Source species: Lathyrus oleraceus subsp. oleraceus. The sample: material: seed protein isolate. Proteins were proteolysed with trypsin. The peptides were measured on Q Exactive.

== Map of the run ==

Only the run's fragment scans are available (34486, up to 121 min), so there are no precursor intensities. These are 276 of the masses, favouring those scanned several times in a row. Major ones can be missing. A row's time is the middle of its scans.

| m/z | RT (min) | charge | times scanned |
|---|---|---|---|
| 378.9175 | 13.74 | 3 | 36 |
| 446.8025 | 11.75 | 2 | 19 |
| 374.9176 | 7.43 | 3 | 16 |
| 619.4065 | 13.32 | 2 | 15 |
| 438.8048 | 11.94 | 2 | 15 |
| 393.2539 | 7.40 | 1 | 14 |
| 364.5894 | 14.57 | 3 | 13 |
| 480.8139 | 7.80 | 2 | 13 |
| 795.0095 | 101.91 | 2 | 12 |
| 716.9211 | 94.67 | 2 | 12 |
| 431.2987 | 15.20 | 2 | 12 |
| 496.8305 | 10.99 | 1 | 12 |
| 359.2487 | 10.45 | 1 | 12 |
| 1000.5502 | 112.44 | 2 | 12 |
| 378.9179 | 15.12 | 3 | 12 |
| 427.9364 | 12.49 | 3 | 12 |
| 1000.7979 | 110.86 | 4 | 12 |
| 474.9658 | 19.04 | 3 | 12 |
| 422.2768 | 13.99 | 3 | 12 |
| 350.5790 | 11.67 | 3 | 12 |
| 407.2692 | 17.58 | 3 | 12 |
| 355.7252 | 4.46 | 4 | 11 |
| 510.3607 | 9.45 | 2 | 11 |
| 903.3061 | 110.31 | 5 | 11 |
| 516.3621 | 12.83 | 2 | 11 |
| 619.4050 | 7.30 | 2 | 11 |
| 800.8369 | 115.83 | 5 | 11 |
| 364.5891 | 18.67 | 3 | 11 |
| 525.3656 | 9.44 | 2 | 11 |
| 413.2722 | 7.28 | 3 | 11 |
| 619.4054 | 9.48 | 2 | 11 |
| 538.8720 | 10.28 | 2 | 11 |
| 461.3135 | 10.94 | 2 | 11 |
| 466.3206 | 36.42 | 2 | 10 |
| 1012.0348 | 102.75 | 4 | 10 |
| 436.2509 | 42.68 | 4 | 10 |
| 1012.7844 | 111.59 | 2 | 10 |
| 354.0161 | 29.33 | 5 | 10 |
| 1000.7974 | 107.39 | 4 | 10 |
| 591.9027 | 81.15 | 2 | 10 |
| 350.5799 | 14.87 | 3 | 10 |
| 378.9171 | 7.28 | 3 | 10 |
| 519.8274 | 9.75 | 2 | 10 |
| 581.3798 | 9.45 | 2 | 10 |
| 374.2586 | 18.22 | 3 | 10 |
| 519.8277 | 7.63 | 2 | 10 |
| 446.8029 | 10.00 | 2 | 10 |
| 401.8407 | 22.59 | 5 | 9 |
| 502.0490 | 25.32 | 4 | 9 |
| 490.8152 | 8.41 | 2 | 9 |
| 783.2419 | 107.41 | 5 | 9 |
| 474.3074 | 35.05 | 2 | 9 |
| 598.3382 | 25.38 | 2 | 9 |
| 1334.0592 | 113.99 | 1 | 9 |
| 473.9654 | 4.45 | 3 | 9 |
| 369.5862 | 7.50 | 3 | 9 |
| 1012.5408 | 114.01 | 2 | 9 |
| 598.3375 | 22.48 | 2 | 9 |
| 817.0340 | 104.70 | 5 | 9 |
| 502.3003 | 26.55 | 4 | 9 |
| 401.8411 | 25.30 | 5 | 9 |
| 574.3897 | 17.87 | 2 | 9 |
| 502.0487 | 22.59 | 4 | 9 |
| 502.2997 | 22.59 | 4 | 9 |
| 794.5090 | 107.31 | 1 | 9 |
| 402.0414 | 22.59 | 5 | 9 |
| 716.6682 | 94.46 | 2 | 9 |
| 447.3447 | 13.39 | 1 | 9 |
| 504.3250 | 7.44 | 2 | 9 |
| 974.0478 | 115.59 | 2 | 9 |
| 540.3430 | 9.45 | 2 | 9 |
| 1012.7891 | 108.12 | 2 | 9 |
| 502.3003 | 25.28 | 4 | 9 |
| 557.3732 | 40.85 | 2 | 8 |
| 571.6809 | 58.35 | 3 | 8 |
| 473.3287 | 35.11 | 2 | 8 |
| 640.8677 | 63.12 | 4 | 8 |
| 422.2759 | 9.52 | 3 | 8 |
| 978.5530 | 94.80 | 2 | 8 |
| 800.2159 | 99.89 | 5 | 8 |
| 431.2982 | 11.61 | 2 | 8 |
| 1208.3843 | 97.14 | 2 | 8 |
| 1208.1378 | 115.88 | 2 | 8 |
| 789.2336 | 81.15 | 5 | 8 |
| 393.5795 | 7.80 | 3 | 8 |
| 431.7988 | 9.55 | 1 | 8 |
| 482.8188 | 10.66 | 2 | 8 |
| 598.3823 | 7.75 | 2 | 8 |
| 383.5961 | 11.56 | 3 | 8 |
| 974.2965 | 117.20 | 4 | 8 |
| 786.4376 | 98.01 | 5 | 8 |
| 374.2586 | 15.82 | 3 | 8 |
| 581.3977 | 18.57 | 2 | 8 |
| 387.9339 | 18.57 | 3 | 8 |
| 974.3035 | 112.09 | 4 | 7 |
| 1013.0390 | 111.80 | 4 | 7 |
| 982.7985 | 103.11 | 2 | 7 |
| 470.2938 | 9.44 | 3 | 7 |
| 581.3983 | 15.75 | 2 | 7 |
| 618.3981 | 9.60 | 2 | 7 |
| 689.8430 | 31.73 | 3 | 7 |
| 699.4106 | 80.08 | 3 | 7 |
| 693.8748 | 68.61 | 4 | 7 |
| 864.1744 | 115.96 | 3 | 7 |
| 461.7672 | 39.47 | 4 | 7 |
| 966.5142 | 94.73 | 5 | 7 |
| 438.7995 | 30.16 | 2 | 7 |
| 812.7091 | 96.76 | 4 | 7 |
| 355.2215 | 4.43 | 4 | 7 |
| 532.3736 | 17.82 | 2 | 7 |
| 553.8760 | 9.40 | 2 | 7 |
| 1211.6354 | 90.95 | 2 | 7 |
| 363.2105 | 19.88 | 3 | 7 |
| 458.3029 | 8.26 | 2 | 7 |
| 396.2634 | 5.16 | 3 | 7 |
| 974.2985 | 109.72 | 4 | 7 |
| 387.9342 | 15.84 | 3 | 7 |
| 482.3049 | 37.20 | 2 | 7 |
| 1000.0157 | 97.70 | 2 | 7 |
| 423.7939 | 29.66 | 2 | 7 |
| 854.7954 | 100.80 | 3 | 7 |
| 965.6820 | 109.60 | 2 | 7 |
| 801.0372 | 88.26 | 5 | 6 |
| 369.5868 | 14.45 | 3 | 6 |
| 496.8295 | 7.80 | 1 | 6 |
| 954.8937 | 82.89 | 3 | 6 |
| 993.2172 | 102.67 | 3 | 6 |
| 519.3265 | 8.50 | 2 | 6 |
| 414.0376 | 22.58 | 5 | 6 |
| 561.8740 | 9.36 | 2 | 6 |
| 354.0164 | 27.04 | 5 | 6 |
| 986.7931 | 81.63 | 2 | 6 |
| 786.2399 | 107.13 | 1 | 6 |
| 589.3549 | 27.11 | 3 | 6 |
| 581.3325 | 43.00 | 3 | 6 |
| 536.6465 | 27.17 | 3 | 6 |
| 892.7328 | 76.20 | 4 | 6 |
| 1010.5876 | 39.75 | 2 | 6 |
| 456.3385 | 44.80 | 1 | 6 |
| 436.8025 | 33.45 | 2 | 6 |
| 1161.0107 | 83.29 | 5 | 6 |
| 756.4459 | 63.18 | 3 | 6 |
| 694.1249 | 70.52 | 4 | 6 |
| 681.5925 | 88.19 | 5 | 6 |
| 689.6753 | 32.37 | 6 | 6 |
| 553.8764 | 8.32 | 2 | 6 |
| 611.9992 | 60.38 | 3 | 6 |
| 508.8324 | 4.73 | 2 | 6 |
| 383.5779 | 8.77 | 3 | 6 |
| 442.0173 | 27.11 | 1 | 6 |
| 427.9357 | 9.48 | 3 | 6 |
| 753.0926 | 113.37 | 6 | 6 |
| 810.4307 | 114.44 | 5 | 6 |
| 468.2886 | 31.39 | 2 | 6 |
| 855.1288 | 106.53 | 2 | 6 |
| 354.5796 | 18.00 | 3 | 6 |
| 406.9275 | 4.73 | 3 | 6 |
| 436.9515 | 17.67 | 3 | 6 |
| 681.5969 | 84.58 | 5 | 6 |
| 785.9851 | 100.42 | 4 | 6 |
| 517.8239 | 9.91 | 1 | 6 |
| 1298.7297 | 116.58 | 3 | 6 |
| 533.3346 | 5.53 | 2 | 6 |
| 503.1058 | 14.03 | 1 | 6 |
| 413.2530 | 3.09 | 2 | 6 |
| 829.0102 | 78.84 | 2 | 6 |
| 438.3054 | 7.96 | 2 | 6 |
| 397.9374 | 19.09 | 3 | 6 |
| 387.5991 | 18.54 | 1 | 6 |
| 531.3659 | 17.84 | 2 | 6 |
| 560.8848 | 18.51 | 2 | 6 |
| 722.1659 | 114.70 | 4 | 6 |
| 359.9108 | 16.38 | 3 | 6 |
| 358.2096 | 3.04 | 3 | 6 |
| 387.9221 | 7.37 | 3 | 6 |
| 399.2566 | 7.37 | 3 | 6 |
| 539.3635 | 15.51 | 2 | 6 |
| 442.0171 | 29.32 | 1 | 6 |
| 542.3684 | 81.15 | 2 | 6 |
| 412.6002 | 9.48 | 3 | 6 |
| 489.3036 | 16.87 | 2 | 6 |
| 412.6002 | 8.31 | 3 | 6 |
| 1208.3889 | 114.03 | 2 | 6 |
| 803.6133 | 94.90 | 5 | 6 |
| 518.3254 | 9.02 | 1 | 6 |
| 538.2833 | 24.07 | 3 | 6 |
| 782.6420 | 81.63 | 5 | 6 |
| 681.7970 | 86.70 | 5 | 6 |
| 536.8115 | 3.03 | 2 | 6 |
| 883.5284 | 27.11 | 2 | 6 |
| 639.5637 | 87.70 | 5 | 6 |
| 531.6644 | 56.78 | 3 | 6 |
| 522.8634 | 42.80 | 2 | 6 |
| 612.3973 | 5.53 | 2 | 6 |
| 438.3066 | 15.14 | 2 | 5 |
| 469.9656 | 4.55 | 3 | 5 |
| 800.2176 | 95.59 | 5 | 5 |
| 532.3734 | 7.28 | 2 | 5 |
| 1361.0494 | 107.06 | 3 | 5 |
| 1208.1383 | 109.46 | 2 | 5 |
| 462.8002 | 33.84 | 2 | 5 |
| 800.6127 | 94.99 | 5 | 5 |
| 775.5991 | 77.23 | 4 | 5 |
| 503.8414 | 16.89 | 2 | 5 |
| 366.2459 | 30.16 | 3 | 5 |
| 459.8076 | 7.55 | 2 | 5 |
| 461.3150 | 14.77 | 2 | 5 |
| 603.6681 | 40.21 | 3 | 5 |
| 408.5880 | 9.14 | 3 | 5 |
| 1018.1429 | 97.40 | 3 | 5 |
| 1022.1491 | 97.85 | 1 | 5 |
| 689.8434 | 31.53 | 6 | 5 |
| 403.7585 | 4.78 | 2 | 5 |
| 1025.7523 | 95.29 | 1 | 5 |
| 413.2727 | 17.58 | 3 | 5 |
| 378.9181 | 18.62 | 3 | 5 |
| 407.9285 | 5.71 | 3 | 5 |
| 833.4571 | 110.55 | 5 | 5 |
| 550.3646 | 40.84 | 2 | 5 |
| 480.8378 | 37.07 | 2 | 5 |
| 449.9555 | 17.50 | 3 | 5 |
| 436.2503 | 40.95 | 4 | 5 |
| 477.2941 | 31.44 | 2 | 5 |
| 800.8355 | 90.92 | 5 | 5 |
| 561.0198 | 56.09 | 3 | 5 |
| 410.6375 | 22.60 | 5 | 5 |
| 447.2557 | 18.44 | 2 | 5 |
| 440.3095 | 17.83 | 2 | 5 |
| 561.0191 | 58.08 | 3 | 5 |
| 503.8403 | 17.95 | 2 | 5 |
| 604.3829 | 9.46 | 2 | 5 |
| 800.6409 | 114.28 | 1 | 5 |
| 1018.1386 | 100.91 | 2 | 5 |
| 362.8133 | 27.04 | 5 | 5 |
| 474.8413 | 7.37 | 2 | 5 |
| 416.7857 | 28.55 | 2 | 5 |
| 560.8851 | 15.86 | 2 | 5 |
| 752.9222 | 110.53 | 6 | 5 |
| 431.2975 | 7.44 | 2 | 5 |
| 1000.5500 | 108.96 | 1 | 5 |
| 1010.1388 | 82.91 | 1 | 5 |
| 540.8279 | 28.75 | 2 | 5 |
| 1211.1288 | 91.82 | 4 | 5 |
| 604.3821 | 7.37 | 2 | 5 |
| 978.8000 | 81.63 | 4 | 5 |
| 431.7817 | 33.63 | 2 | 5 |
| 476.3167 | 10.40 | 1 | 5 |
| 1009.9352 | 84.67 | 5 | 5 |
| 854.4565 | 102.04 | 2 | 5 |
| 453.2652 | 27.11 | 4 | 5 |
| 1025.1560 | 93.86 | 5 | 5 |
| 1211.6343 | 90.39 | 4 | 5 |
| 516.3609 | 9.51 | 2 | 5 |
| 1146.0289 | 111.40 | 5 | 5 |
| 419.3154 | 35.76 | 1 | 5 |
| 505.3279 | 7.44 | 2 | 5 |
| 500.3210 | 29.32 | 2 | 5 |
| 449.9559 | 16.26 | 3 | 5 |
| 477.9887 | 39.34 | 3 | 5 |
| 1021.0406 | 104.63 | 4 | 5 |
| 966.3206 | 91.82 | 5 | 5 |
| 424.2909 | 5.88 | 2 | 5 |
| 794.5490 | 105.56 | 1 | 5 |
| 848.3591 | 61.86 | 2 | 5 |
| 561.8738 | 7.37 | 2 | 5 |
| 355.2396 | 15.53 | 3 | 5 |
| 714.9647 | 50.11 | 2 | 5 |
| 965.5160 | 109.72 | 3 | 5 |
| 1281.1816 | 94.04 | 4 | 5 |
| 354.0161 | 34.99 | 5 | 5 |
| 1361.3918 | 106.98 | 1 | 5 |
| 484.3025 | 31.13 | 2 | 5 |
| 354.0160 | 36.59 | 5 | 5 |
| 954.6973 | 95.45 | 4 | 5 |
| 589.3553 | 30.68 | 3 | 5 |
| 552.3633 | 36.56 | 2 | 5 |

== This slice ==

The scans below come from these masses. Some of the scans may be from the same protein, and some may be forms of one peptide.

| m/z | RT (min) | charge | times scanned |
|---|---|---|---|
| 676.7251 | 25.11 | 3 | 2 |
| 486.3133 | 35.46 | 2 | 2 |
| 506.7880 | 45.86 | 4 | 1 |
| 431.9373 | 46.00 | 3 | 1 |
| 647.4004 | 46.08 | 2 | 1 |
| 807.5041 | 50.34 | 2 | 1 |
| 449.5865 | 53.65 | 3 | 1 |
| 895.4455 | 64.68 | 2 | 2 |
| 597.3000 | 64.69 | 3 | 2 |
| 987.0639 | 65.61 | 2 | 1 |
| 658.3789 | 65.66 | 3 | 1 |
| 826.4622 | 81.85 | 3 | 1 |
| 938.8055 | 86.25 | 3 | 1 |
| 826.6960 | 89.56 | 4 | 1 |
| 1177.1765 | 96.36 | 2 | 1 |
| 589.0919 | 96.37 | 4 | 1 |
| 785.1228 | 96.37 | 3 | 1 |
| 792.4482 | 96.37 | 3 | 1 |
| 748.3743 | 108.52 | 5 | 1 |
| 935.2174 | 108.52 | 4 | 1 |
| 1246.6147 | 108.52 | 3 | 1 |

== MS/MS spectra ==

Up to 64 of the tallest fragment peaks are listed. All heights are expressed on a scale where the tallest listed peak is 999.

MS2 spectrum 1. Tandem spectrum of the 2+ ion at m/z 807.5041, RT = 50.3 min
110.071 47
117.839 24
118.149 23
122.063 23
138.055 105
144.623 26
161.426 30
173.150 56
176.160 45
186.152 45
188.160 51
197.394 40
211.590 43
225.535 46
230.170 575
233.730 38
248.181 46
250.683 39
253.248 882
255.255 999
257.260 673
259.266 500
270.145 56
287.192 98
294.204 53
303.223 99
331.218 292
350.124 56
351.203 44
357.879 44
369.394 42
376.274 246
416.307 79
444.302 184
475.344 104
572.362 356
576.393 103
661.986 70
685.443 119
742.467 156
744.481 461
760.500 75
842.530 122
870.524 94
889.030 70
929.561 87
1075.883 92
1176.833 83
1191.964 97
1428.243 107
Matched peaks: {"230.170": "tag ion", "270.145": "internal PAT", "303.223": "a1", "331.218": "b1", "376.274": "y1", "416.307": "a2", "444.302": "b2", "475.344": "y2", "572.362": "b3", "576.393": "y3", "685.443": "b4", "742.467": "b5", "744.481": "y5", "842.530": "a6", "870.524": "b6", "929.561": "y7"}
ID: (tmt)-TIQLGQPATVK(tmt)
How sure: 0.99
From: Proteasome subunit beta (KIW84_050865, A0A9D4WIJ8)

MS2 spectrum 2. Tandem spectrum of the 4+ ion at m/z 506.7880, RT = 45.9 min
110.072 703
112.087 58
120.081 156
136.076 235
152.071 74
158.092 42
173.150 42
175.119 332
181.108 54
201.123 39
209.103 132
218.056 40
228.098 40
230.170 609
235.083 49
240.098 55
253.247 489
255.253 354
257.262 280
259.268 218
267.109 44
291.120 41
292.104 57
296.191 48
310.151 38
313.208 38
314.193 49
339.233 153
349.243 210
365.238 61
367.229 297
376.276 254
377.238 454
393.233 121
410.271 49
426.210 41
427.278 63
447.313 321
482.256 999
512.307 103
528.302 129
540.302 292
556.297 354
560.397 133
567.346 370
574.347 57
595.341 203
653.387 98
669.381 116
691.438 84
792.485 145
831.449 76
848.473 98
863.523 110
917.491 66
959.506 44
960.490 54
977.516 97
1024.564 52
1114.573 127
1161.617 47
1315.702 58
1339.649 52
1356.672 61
Matched peaks: {"110.072": "H immonium", "230.170": "tag ion", "310.151": "internal TAH", "339.233": "a1", "367.229": "b1", "376.276": "y1", "447.313": "y2", "482.256": "b2", "560.397": "y3", "567.346": "a3", "595.341": "b3", "691.438": "y4", "792.485": "y5", "863.523": "y6", "1024.564": "b8", "1161.617": "b9", "1315.702": "b11-H2O"}
ID: (tmt)-HDILGSTAHATMLAK(tmt)
How sure: 0.99
From: argininosuccinate lyase (KIW84_051596, A0A9D5AG87)

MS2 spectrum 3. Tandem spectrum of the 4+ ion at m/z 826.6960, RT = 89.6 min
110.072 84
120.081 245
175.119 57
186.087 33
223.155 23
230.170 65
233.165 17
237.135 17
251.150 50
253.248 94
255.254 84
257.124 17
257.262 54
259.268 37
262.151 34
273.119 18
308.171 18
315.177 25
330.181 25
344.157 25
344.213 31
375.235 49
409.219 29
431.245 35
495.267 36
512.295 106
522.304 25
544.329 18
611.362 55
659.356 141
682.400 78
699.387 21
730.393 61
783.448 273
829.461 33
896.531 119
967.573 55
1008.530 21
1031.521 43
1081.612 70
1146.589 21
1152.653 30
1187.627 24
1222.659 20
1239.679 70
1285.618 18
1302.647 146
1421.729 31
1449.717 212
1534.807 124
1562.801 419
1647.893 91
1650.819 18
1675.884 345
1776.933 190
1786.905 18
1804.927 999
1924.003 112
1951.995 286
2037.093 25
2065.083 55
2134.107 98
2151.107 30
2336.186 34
Matched peaks: {"110.072": "H immonium", "120.081": "F immonium", "175.119": "y1", "186.087": "internal AN", "223.155": "internal HL-CO", "230.170": "tag ion", "237.135": "internal VH", "251.150": "internal HL", "257.124": "internal ANA", "262.151": "y2", "273.119": "internal SAN", "308.171": "internal AVH", "344.157": "internal SANA", "344.213": "b1", "375.235": "y3", "409.219": "internal TAVH", "431.245": "b2", "495.267": "y4-NH3", "512.295": "y4", "544.329": "b3", "611.362": "y5", "659.356": "b4", "682.400": "y6", "730.393": "b5", "783.448": "y7", "829.461": "b6", "896.531": "y8", "967.573": "y9", "1031.521": "b8", "1081.612": "y10", "1152.653": "y11", "1187.627": "b9", "1222.659": "y12-NH3", "1239.679": "y12", "1285.618": "b10-NH3", "1302.647": "b10", "1421.729": "a11", "1449.717": "b11", "1534.807": "a12", "1562.801": "b12", "1647.893": "a13", "1675.884": "b13", "1776.933": "a14", "1786.905": "b14-H2O", "1804.927": "b14", "1924.003": "a15", "1951.995": "b15", "2037.093": "a16", "2065.083": "b16", "2134.107": "b17-H2O"}
ID: (tmt)-NSIDAVSDRDFLLEFLSANAITAVHLSR
How sure: 0.99
From: argininosuccinate lyase (KIW84_051596, A0A9D5AG87)

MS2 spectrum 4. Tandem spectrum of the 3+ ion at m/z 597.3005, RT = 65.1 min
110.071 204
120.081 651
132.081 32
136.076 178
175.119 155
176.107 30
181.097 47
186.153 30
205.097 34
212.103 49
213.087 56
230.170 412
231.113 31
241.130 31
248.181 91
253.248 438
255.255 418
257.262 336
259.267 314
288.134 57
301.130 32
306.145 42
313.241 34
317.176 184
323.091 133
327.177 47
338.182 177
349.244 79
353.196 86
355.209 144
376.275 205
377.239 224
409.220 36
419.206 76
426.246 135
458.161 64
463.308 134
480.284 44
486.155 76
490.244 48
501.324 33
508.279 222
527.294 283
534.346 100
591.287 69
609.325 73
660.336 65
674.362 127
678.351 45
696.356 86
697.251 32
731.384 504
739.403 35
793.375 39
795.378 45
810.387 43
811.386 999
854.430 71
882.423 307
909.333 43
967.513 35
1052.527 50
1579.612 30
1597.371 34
Matched peaks: {"120.081": "F immonium", "175.119": "y1", "230.170": "tag ion", "288.134": "internal GFT-H2O", "306.145": "internal GFT", "349.244": "a1", "355.209": "y3-CH4SO", "377.239": "b1", "419.206": "y3", "426.246": "y4-CH4SO", "480.284": "a2", "490.244": "y4", "508.279": "b2", "527.294": "y5-CH4SO", "591.287": "y5", "609.325": "b3", "674.362": "y6-CH4SO", "678.351": "b4-H2O", "696.356": "b4", "731.384": "y7-CH4SO", "793.375": "b5-H2O", "795.378": "y7", "811.386": "b5", "854.430": "a6", "882.423": "b6", "1052.527": "b8"}
ID: (tmt)-FMTSDALGFTAPM(ox)R
How sure: 0.99
From: argininosuccinate lyase (KIW84_051596, A0A9D5AG87)

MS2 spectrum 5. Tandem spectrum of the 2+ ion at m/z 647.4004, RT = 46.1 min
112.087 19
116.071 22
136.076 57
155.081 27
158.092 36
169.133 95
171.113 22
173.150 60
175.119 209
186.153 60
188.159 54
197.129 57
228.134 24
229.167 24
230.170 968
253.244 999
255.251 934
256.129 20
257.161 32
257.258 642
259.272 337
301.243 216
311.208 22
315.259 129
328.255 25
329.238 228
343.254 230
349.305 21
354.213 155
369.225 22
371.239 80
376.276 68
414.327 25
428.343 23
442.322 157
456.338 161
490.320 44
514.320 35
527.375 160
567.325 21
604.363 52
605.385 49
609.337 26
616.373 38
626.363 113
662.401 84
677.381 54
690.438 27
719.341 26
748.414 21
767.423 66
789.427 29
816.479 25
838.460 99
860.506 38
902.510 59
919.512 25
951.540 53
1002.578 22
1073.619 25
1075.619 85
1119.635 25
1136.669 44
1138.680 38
Matched peaks: {"136.076": "Y immonium", "230.170": "tag ion", "315.259": "a1", "343.254": "b1", "376.276": "y1", "428.343": "a2", "456.338": "b2", "490.320": "y2", "527.375": "b3", "604.363": "y3", "690.438": "b4", "767.423": "y4", "838.460": "y5", "951.540": "y6"}
ID: (tmt)-LLAYNNK(tmt)
How sure: 0.99
From: Proteasome subunit beta (KIW84_050865, A0A9D4WIJ8)

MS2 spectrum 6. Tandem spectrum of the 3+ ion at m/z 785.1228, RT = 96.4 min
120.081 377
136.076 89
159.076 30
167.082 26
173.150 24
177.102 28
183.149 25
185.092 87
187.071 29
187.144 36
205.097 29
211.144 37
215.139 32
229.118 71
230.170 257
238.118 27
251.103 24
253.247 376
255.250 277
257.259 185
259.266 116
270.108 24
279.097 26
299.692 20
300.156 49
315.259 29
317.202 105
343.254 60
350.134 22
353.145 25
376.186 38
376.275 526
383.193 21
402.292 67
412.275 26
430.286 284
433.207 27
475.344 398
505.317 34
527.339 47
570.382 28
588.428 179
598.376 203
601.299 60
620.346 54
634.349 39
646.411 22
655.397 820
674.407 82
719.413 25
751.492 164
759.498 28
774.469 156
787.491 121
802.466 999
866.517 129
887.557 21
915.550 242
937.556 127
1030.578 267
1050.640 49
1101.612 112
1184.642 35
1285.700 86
Matched peaks: {"120.081": "F immonium", "136.076": "Y immonium", "159.076": "internal DA-CO", "177.102": "internal GF-CO", "183.149": "internal LP-CO", "187.071": "internal DA", "187.144": "internal TL-CO", "205.097": "internal GF", "211.144": "internal LP", "215.139": "internal TL", "229.118": "internal LD", "230.170": "tag ion", "251.103": "internal DY-CO", "279.097": "internal DY", "300.156": "internal LDA", "317.202": "b1", "350.134": "internal ADY", "376.186": "internal FLD", "376.275": "y1", "402.292": "a2", "412.275": "b2-H2O", "430.286": "b2", "433.207": "internal GFLD", "475.344": "y2", "527.339": "b3", "570.382": "a4", "588.428": "y3", "598.376": "b4", "601.299": "internal PAGFLD", "655.397": "b5", "751.492": "y4", "774.469": "a6", "802.466": "b6", "866.517": "y5", "887.557": "a7", "915.550": "b7", "937.556": "y6", "1030.578": "b8", "1050.640": "y7", "1101.612": "b9", "1184.642": "b10-H2O", "1285.700": "b11-H2O"}
ID: (tmt)-SLPAGFLDATTLADYLVK(tmt)
How sure: 0.99
From: argininosuccinate lyase (KIW84_051596, A0A9D5AG87)

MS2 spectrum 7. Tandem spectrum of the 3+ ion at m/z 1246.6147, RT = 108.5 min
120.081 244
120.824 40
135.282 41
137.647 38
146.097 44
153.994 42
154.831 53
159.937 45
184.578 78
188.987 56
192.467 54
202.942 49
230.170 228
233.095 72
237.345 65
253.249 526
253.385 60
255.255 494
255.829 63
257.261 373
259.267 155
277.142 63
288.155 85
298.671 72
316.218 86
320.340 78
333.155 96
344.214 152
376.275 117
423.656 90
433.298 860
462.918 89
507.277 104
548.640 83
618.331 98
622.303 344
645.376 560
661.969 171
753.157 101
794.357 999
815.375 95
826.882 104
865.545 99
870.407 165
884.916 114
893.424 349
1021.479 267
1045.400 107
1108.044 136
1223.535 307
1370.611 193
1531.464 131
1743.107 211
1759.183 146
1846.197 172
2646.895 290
Matched peaks: {"120.081": "F immonium", "230.170": "tag ion", "233.095": "internal MT", "288.155": "internal TSV", "316.218": "a1", "333.155": "internal QGF", "344.214": "b1", "376.275": "y1", "433.298": "y2", "507.277": "b2", "622.303": "b3", "645.376": "y4", "794.357": "b5", "893.424": "b6", "1021.479": "b7", "1223.535": "b9", "1370.611": "b10"}
ID: [+229.1629]-NYDGDVQSDFLAQGFGSLGLMTSVLVC[+45.9877]PDGK[+229.1629]
How sure: 0.90
From: Isocitrate dehydrogenase [NADP] (KIW84_021451, A0A9D4YBP9)

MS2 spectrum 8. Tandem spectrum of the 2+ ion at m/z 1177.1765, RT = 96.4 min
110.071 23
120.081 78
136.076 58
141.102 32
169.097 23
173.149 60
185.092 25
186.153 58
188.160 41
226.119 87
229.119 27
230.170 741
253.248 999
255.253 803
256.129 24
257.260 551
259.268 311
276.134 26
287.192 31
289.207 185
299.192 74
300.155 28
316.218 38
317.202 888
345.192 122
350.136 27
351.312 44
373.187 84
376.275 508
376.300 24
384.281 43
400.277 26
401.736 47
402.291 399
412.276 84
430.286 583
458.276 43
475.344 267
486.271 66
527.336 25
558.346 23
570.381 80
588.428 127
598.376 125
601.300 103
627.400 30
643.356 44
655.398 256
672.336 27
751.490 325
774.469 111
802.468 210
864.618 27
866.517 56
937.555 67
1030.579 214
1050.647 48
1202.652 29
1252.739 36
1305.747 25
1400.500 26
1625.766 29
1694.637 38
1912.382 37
Same neutral mass as scan 6, at another charge and at about the same time. Shared peaks include scan 6's b8, y1, y2, y3, y4, y5, y6 and y7.
Matched peaks: {"120.081": "F immonium", "136.076": "Y immonium", "141.102": "internal PA-CO", "169.097": "internal PA", "226.119": "internal PAG", "229.119": "internal LD", "230.170": "tag ion", "276.134": "internal AGF", "289.207": "a1", "300.155": "internal LDA", "317.202": "b1", "350.136": "internal ADY", "373.187": "internal PAGF", "376.275": "y1", "402.291": "a2", "412.276": "b2-H2O", "430.286": "b2", "475.344": "y2", "486.271": "internal PAGFL", "527.336": "b3", "570.381": "a4", "588.428": "y3", "598.376": "b4", "601.300": "internal PAGFLD", "627.400": "a5", "655.398": "b5", "751.490": "y4", "774.469": "a6", "802.468": "b6", "866.517": "y5", "937.555": "y6", "1030.579": "b8", "1050.647": "y7", "1202.652": "b10", "1252.739": "y9"}
ID: (tmt)-SLPAGFLDATTLADYLVK(tmt)
How sure: 0.99
From: argininosuccinate lyase (KIW84_051596, A0A9D5AG87)

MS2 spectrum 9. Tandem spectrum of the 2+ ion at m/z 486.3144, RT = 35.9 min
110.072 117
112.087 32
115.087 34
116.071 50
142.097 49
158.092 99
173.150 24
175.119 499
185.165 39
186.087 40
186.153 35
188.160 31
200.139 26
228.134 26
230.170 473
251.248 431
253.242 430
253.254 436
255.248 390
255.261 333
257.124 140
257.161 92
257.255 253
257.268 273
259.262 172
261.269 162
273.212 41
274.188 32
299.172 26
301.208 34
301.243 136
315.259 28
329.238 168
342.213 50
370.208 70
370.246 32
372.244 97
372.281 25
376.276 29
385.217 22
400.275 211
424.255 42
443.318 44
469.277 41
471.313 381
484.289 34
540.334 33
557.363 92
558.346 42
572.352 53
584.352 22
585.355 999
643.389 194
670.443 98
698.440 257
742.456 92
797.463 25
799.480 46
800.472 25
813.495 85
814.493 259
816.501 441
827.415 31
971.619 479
Matched peaks: {"112.087": "R-NH3 immonium", "158.092": "y1-NH3", "175.119": "y1", "230.170": "tag ion", "257.124": "internal AAN", "257.161": "y2-NH3", "274.188": "y2", "299.172": "internal ANL", "301.243": "a1", "329.238": "b1", "370.208": "internal AANL", "370.246": "y3-NH3", "372.281": "a2", "400.275": "b2", "443.318": "a3", "471.313": "b3", "484.289": "y4-NH3", "557.363": "a4", "572.352": "y5", "585.355": "b4", "643.389": "y6", "670.443": "a5", "698.440": "b5", "971.619": "p"}
ID: (tmt)-VAANLVR
How sure: 0.98
From: Proteasome subunit beta (KIW84_050865, A0A9D4WIJ8)

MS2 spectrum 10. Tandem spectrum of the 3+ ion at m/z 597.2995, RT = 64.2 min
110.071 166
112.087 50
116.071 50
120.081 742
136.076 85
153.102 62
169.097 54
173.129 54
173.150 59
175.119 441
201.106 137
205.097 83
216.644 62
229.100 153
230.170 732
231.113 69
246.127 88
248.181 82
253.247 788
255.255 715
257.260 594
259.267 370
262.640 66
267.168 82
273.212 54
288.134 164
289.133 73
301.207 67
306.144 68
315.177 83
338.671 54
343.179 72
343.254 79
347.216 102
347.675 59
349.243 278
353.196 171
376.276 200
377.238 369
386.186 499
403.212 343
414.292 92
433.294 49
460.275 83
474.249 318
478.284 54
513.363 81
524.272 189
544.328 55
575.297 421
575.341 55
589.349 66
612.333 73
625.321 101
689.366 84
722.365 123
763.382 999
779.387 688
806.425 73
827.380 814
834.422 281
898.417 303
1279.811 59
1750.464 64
Matched peaks: {"112.087": "R-NH3 immonium", "120.081": "F immonium", "169.097": "internal AP", "175.119": "y1", "201.106": "internal PM-CO", "205.097": "internal GF", "229.100": "internal PM", "230.170": "tag ion", "288.134": "internal GFT-H2O", "289.133": "y2-NH3", "306.144": "internal GFT", "349.243": "a1", "377.238": "b1", "386.186": "y3-NH3", "403.212": "y3", "460.275": "b2-CH4SO", "474.249": "y4", "524.272": "b2", "575.297": "y5", "625.321": "b3", "722.365": "y6", "763.382": "b5-CH4SO", "779.387": "y7", "827.380": "b5", "834.422": "b6-CH4SO", "898.417": "b6"}
ID: (tmt)-FM(ox)TSDALGFTAPMR
How sure: 0.99
From: argininosuccinate lyase (KIW84_051596, A0A9D5AG87)

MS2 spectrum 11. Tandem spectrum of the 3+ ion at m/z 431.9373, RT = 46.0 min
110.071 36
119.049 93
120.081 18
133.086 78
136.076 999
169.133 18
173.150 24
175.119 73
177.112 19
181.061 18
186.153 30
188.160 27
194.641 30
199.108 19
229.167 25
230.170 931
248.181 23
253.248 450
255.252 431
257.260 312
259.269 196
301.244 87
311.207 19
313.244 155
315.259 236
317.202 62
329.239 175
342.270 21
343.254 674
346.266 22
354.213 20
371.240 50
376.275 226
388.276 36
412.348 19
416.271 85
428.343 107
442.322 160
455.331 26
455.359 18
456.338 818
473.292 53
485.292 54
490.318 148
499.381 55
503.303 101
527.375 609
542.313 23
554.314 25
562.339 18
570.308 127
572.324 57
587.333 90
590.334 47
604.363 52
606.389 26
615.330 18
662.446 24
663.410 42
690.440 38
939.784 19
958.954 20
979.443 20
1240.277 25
Same neutral mass as scan 5, at another charge and at about the same time. Recurring here: scan 5's b1, b2, b3, b4, y1, y2 and y3.
Matched peaks: {"136.076": "Y immonium", "230.170": "tag ion", "315.259": "a1", "343.254": "b1", "376.275": "y1", "428.343": "a2", "456.338": "b2", "473.292": "y2-NH3", "490.318": "y2", "499.381": "a3", "527.375": "b3", "587.333": "y3-NH3", "604.363": "y3", "662.446": "a4", "690.440": "b4"}
ID: (tmt)-LLAYNNK(tmt)
How sure: 0.99
From: Proteasome subunit beta (KIW84_050865, A0A9D4WIJ8)

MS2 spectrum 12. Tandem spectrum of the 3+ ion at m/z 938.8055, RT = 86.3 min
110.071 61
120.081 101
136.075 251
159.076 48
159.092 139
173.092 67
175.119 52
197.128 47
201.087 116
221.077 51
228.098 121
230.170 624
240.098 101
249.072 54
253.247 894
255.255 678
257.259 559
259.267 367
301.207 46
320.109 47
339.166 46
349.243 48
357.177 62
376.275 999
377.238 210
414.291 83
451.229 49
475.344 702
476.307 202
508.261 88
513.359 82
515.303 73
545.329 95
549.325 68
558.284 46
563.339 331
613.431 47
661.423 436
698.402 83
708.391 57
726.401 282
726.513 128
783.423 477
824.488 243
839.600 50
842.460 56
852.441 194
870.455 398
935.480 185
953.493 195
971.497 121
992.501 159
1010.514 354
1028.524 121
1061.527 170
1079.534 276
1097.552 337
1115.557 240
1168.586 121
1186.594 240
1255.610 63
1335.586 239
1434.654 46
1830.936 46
Matched peaks: {"120.081": "F immonium", "136.075": "Y immonium", "159.076": "internal TG", "159.092": "W immonium", "173.092": "internal AE-CO", "201.087": "internal AE", "221.077": "internal C[+45.9877]V-CO", "230.170": "tag ion", "249.072": "internal C[+45.9877]V", "320.109": "internal AC[+45.9877]V", "349.243": "a1", "357.177": "internal QLD", "376.275": "y1", "377.238": "b1", "475.344": "y2", "476.307": "b2", "545.329": "b3-H2O", "563.339": "b3", "661.423": "y3", "698.402": "a4", "708.391": "b4-H2O", "726.401": "b4", "783.423": "b5", "824.488": "y4", "842.460": "a6", "852.441": "b6-H2O", "870.455": "b6", "953.493": "b7-H2O", "971.497": "b7", "1010.514": "b8-H2O", "1028.524": "b8", "1097.552": "b9-H2O", "1115.557": "b9", "1168.586": "b10-H2O", "1186.594": "b10", "1335.586": "b11", "1434.654": "b12"}
ID: [+229.1629]-FVSYGSTGSAC[+45.9877]VAEQLDYWVK[+229.1629]
How sure: 0.90
From: argininosuccinate lyase (KIW84_051596, A0A9D5AG87)

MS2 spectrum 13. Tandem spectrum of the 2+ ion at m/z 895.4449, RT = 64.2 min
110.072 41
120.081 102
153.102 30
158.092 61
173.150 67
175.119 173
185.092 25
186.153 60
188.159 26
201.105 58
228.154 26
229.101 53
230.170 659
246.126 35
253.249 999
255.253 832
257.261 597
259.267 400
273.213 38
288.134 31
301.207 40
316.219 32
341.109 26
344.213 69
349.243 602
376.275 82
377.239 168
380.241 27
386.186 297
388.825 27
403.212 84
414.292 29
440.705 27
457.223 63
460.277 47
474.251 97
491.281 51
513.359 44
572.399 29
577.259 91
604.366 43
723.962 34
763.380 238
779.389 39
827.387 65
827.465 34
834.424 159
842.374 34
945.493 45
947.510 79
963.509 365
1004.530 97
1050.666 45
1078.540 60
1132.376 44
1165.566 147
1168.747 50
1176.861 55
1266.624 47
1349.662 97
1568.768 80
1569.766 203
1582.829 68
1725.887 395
The same neutral mass as scan 10, in a different charge state and at about the same time. The peaks in common include scan 10's b1, b5, y1, y3, y4 and y7.
Matched peaks: {"120.081": "F immonium", "158.092": "y1-NH3", "175.119": "y1", "230.170": "tag ion", "349.243": "a1", "377.239": "b1", "386.186": "y3-NH3", "403.212": "y3", "457.223": "y4-NH3", "460.277": "b2-CH4SO", "474.251": "y4", "763.380": "b5-CH4SO", "779.389": "y7", "827.387": "b5", "834.424": "b6-CH4SO", "945.493": "y9-H2O", "947.510": "b7-CH4SO", "963.509": "y9", "1004.530": "b8-CH4SO", "1078.540": "y10", "1165.566": "y11", "1266.624": "y12", "1349.662": "y13-CH4SO"}
ID: (tmt)-FM(ox)TSDALGFTAPMR
How sure: 0.99
From: argininosuccinate lyase (KIW84_051596, A0A9D5AG87)

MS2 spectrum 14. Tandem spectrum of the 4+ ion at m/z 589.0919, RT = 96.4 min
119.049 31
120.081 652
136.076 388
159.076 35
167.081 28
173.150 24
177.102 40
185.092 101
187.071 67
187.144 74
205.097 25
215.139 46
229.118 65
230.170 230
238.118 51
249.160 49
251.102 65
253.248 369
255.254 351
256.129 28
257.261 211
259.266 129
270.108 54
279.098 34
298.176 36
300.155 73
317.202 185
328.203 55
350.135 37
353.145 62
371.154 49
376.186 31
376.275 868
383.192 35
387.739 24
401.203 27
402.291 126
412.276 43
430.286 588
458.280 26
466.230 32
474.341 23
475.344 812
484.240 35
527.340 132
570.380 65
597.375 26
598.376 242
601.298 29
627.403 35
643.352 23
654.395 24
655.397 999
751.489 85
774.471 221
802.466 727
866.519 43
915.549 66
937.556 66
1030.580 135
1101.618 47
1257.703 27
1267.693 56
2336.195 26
Same neutral mass as scan 8, at another charge and at about the same time. Shared peaks include scan 8's b5, b6, b8, y1, y2, y4, y5 and y6.
Matched peaks: {"120.081": "F immonium", "136.076": "Y immonium", "159.076": "internal DA-CO", "177.102": "internal GF-CO", "187.071": "internal DA", "187.144": "internal TL-CO", "205.097": "internal GF", "215.139": "internal TL", "229.118": "internal LD", "230.170": "tag ion", "251.102": "internal DY-CO", "279.098": "internal DY", "300.155": "internal LDA", "317.202": "b1", "350.135": "internal ADY", "376.186": "internal FLD", "376.275": "y1", "401.203": "internal LDAT", "402.291": "a2", "412.276": "b2-H2O", "430.286": "b2", "475.344": "y2", "527.340": "b3", "570.380": "a4", "598.376": "b4", "601.298": "internal PAGFLD", "627.403": "a5", "655.397": "b5", "751.489": "y4", "774.471": "a6", "802.466": "b6", "866.519": "y5", "915.549": "b7", "937.556": "y6", "1030.580": "b8", "1101.618": "b9"}
ID: (tmt)-SLPAGFLDATTLADYLVK(tmt)
How sure: 0.99
From: argininosuccinate lyase (KIW84_051596, A0A9D5AG87)

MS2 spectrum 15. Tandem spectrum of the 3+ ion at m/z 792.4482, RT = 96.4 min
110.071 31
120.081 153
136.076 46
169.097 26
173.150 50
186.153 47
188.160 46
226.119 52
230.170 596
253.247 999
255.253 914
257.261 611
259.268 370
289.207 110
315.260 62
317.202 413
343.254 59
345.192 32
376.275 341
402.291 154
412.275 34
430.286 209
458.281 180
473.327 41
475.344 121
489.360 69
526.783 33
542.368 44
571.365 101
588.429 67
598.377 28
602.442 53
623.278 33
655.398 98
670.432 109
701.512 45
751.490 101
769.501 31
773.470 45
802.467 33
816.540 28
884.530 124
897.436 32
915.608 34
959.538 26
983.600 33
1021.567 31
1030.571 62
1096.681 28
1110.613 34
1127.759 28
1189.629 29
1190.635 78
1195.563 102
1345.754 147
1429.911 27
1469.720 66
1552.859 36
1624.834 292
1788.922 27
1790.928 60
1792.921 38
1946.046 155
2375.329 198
Matched peaks: none made
ID: unknown

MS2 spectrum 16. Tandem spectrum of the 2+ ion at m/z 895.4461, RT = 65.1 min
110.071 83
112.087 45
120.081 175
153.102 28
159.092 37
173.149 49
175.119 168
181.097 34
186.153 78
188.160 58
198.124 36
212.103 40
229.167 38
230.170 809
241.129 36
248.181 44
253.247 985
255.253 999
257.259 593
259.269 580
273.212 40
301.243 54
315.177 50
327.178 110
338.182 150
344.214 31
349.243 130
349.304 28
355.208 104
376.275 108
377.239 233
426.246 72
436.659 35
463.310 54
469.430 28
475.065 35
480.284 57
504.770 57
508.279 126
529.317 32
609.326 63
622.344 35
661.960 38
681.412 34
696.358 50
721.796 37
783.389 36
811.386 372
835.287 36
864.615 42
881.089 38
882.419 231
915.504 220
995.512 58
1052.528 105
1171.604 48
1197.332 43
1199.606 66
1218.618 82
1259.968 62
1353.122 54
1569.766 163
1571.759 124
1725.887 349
The same neutral mass as scan 4, at another charge and at about the same time. The peaks in common include scan 4's b1, b2, b3, b4, b5, b6, b8 and y1.
Matched peaks: {"112.087": "R-NH3 immonium", "120.081": "F immonium", "175.119": "y1", "230.170": "tag ion", "349.243": "a1", "355.208": "y3-CH4SO", "377.239": "b1", "426.246": "y4-CH4SO", "480.284": "a2", "508.279": "b2", "609.326": "b3", "696.358": "b4", "783.389": "a5", "811.386": "b5", "882.419": "b6", "915.504": "y9-CH4SO", "995.512": "b7", "1052.528": "b8", "1171.604": "a9", "1199.606": "b9", "1218.618": "y12-CH4SO"}
ID: (tmt)-FMTSDALGFTAPM(ox)R
How sure: 0.99
From: argininosuccinate lyase (KIW84_051596, A0A9D5AG87)

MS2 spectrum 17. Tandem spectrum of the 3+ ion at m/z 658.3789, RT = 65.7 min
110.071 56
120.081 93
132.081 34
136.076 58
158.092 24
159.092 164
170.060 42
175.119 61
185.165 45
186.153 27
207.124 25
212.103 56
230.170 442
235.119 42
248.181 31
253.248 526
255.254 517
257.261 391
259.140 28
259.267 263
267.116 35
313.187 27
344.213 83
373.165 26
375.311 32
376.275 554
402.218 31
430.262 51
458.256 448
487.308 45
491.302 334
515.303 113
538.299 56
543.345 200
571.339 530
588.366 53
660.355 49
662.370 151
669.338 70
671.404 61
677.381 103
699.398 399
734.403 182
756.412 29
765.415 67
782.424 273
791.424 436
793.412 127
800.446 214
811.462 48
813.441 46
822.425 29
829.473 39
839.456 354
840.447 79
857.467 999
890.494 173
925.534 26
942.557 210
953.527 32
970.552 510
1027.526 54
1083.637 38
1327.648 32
Matched peaks: {"159.092": "W immonium", "230.170": "tag ion", "344.213": "b1", "376.275": "y1", "430.262": "a2", "458.256": "b2", "491.302": "y2", "543.345": "a3", "571.339": "b3", "660.355": "y3-NH3", "671.404": "a4", "677.381": "y3", "699.398": "b4", "734.403": "y4", "791.424": "y5", "800.446": "b5", "829.473": "a6", "839.456": "b6-H2O", "840.447": "b6-NH3", "857.467": "b6", "890.494": "y6", "942.557": "a7", "953.527": "b7-NH3", "970.552": "b7", "1083.637": "b8"}
ID: (tmt)-NNLQTGLIVGGWDK(tmt)
How sure: 0.99
From: Proteasome subunit beta (KIW84_050865, A0A9D4WIJ8)
Probable second peptide in the scan: (tmt)-DGIFMPHWNM(ox)NANSVMYVTR (4+, m/z 657.82): y1 175.119, b2 402.218, b3 515.303, y4 538.299, b4 662.370, y5 669.338, b5 793.412, b7 1027.526, b9 1327.648

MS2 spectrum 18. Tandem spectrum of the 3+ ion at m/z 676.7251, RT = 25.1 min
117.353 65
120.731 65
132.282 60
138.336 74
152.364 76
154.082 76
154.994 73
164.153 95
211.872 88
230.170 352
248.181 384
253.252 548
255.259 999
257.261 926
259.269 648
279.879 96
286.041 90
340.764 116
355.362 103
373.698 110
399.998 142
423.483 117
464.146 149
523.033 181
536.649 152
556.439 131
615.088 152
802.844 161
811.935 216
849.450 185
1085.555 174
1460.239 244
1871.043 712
Matched peaks: none made
ID: none found

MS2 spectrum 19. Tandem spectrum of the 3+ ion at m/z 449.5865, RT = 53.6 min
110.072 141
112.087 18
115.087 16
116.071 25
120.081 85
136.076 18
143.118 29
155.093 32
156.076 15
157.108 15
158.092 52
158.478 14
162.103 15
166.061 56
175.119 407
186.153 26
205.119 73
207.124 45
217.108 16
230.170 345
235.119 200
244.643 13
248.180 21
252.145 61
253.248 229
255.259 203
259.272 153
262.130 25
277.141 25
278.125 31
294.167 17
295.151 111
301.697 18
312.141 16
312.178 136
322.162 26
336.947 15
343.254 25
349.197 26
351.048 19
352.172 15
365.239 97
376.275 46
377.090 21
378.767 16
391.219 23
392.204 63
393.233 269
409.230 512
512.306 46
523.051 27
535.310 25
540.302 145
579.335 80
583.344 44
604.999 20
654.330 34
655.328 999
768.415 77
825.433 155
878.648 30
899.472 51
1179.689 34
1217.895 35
Matched peaks: {"110.072": "H immonium", "112.087": "R-NH3 immonium", "120.081": "F immonium", "136.076": "Y immonium", "157.108": "y1-H2O", "158.092": "y1-NH3", "175.119": "y1", "205.119": "y3(2+)", "207.124": "internal PH-CO", "230.170": "tag ion", "235.119": "internal PH", "294.167": "y2-H2O", "295.151": "y2-NH3", "312.178": "y2", "365.239": "a1", "391.219": "y3-H2O", "392.204": "y3-NH3", "393.233": "b1", "409.230": "y3", "512.306": "a2", "540.302": "b2", "579.335": "y5", "655.328": "b3", "768.415": "b4", "825.433": "b5"}
ID: (tmt)-YFDLGLPHR
How sure: 0.99
From: Isocitrate dehydrogenase [NADP] (KIW84_021451, A0A9D4YBP9)

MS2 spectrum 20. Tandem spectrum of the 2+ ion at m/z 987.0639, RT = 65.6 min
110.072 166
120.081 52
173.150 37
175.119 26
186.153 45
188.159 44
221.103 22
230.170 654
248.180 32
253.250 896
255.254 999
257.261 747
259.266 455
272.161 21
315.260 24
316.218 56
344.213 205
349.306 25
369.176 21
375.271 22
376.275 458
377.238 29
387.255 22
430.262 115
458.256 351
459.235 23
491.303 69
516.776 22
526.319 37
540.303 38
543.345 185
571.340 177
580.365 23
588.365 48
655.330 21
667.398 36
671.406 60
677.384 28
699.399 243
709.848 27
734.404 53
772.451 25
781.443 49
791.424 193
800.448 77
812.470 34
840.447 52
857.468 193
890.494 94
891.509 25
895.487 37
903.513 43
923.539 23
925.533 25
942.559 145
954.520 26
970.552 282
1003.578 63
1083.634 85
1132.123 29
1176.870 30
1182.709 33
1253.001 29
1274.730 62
The same neutral mass as scan 17, at another charge and at about the same time. The peaks in common include scan 17's b7, b8, y1, y2, y3, y4, y5 and y6.
Matched peaks: {"230.170": "tag ion", "272.161": "internal TGL", "316.218": "a1", "344.213": "b1", "376.275": "y1", "430.262": "a2", "458.256": "b2", "491.303": "y2", "543.345": "a3", "571.340": "b3", "671.406": "a4", "677.384": "y3", "699.399": "b4", "734.404": "y4", "772.451": "a5", "791.424": "y5", "800.448": "b5", "840.447": "b6-NH3", "857.468": "b6", "890.494": "y6", "942.559": "a7", "970.552": "b7", "1003.578": "y7", "1083.634": "b8", "1182.709": "b9", "1274.730": "y10"}
ID: (tmt)-NNLQTGLIVGGWDK(tmt)
How sure: 0.99
From: Proteasome subunit beta (KIW84_050865, A0A9D4WIJ8)

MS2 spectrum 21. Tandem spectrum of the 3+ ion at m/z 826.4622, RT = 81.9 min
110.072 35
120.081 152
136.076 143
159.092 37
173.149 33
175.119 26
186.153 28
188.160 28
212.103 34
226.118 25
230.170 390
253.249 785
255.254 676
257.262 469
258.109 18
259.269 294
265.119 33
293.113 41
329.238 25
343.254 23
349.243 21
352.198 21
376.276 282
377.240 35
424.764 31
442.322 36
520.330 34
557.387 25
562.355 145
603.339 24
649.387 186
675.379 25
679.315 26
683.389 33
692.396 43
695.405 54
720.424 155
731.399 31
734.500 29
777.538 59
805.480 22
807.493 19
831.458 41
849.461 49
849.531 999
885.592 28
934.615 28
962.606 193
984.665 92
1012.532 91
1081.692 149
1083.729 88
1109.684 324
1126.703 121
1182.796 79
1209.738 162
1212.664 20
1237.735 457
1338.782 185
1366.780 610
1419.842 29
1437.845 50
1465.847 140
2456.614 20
Matched peaks: {"120.081": "F immonium", "136.076": "Y immonium", "159.092": "W immonium", "230.170": "tag ion", "258.109": "internal QE", "265.119": "internal YE-CO", "293.113": "internal YE", "349.243": "a1", "376.276": "y1", "377.240": "b1", "562.355": "y2", "649.387": "y3", "675.379": "b7-NH3(2+)", "720.424": "y4", "734.500": "b2", "831.458": "y5-H2O", "849.461": "y5", "849.531": "b3", "934.615": "a4", "962.606": "b4", "1012.532": "y6", "1109.684": "b5", "1209.738": "a6", "1237.735": "b6", "1338.782": "a7", "1366.780": "b7", "1437.845": "a8", "1465.847": "b8"}
ID: (tmt)-FK(tmt)DIFQEVYEASWK(tmt)
How sure: 0.99
From: Isocitrate dehydrogenase [NADP] (KIW84_021451, A0A9D4YBP9)

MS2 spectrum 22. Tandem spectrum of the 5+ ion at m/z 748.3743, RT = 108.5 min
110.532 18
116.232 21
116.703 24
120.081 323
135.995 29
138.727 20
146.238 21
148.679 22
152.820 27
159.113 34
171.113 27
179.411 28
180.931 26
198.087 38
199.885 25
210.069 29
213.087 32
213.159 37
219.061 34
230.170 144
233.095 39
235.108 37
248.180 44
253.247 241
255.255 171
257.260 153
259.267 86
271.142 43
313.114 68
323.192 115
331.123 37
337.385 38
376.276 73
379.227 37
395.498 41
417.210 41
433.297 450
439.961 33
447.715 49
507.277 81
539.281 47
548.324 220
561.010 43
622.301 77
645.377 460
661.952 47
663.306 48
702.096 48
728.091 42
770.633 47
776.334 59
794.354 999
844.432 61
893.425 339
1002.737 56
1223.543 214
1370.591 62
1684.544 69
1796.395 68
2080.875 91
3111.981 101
Same neutral mass as scan 7, in a different charge state and at about the same time. The peaks in common include that scan's b2, b3, b5, b6, b9, y1, y2 and y4.
Matched peaks: {"120.081": "F immonium", "171.113": "internal LG", "213.087": "internal PD", "213.159": "internal VL", "230.170": "tag ion", "233.095": "internal MT", "313.114": "internal QSD-H2O", "323.192": "y4(2+)", "331.123": "internal QSD", "376.276": "y1", "433.297": "y2", "507.277": "b2", "548.324": "y3", "622.301": "b3", "645.377": "y4", "776.334": "b5-H2O", "794.354": "b5", "893.425": "b6", "1223.543": "b9"}
ID: [+229.1629]-NYDGDVQSDFLAQGFGSLGLMTSVLVC[+45.9877]PDGK[+229.1629]
How sure: 0.90
From: Isocitrate dehydrogenase [NADP] (KIW84_021451, A0A9D4YBP9)

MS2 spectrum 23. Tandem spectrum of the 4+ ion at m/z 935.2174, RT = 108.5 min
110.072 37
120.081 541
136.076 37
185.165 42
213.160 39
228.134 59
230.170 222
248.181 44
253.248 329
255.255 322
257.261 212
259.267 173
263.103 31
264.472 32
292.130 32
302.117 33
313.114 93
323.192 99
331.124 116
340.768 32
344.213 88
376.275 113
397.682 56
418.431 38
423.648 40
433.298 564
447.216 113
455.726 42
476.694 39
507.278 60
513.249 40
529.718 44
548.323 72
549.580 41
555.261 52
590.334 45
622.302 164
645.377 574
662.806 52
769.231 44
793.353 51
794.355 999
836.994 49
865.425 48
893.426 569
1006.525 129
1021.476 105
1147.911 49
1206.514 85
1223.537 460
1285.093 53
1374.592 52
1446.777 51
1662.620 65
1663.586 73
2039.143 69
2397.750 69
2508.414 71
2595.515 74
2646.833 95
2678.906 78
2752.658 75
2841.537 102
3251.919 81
Same neutral mass as scan 22, at another charge and at about the same time. Recurring here: scan 22's b5, b6, b9, y1, y2, y3, y4 and y4(2+).
Matched peaks: {"120.081": "F immonium", "136.076": "Y immonium", "185.165": "internal VL-CO", "213.160": "internal VL", "228.134": "internal VQ", "230.170": "tag ion", "263.103": "internal DF", "292.130": "internal FGS", "313.114": "internal QSD-H2O", "323.192": "y4(2+)", "331.124": "internal QSD", "344.213": "b1", "376.275": "y1", "433.298": "y2", "507.278": "b2", "548.323": "y3", "622.302": "b3", "645.377": "y4", "794.355": "b5", "865.425": "a6", "893.426": "b6", "1006.525": "y7", "1021.476": "b7", "1206.514": "b9-NH3", "1223.537": "b9"}
ID: [+229.1629]-NYDGDVQSDFLAQGFGSLGLMTSVLVC[+45.9877]PDGK[+229.1629]
How sure: 0.90
From: Isocitrate dehydrogenase [NADP] (KIW84_021451, A0A9D4YBP9)

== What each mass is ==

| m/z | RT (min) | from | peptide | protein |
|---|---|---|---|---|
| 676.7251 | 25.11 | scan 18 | no label | - |
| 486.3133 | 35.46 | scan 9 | (tmt)-VAANLVR | Proteasome subunit beta (A0A9D4WIJ8) |
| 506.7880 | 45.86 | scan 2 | (tmt)-HDILGSTAHATMLAK(tmt) | argininosuccinate lyase (A0A9D5AG87) |
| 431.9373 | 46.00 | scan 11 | (tmt)-LLAYNNK(tmt) | Proteasome subunit beta (A0A9D4WIJ8) |
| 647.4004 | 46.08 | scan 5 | (tmt)-LLAYNNK(tmt) | Proteasome subunit beta (A0A9D4WIJ8) |
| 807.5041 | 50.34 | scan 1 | (tmt)-TIQLGQPATVK(tmt) | Proteasome subunit beta (A0A9D4WIJ8) |
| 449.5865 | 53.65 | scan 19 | (tmt)-YFDLGLPHR | Isocitrate dehydrogenase [NADP] (A0A9D4YBP9) |
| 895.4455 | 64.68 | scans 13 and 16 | (tmt)-FM(ox)TSDALGFTAPMR | argininosuccinate lyase (A0A9D5AG87) |
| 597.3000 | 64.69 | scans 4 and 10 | (tmt)-FM(ox)TSDALGFTAPMR | argininosuccinate lyase (A0A9D5AG87) |
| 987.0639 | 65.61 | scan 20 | (tmt)-NNLQTGLIVGGWDK(tmt) | Proteasome subunit beta (A0A9D4WIJ8) |
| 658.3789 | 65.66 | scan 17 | (tmt)-NNLQTGLIVGGWDK(tmt) | Proteasome subunit beta (A0A9D4WIJ8) |
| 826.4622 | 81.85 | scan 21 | (tmt)-FK(tmt)DIFQEVYEASWK(tmt) | Isocitrate dehydrogenase [NADP] (A0A9D4YBP9) |
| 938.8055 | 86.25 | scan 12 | [+229.1629]-FVSYGSTGSAC[+45.9877]VAEQLDYWVK[+229.1629] | argininosuccinate lyase (A0A9D5AG87) |
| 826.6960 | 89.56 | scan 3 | (tmt)-NSIDAVSDRDFLLEFLSANAITAVHLSR | argininosuccinate lyase (A0A9D5AG87) |
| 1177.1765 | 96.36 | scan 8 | (tmt)-SLPAGFLDATTLADYLVK(tmt) | argininosuccinate lyase (A0A9D5AG87) |
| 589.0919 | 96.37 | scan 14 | (tmt)-SLPAGFLDATTLADYLVK(tmt) | argininosuccinate lyase (A0A9D5AG87) |
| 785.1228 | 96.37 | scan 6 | (tmt)-SLPAGFLDATTLADYLVK(tmt) | argininosuccinate lyase (A0A9D5AG87) |
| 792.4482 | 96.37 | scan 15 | no label | - |
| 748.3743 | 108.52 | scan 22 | [+229.1629]-NYDGDVQSDFLAQGFGSLGLMTSVLVC[+45.9877]PDGK[+229.1629] | Isocitrate dehydrogenase [NADP] (A0A9D4YBP9) |
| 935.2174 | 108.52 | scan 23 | [+229.1629]-NYDGDVQSDFLAQGFGSLGLMTSVLVC[+45.9877]PDGK[+229.1629] | Isocitrate dehydrogenase [NADP] (A0A9D4YBP9) |
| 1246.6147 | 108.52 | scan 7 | [+229.1629]-NYDGDVQSDFLAQGFGSLGLMTSVLVC[+45.9877]PDGK[+229.1629] | Isocitrate dehydrogenase [NADP] (A0A9D4YBP9) |

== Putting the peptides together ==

- Scans 1, 5, 9, 11, 17 and 20: 4 peptides of Proteasome subunit beta (KIW84_050865, A0A9D4WIJ8). These scans cover residues 80-118 of its 232 residues.
- Scans 2, 3, 4, 6, 8, 10, 12, 13, 14 and 16: 5 peptides of argininosuccinate lyase (KIW84_051596, A0A9D5AG87). These scans cover residues 107-121, 284-325, 433-450 and 508-528 of its 533 residues.
- Scans 7, 19, 21, 22 and 23: 3 peptides of Isocitrate dehydrogenase [NADP] (KIW84_021451, A0A9D4YBP9). These scans cover residues 43-51, 225-238 and 273-303 of its 412 residues.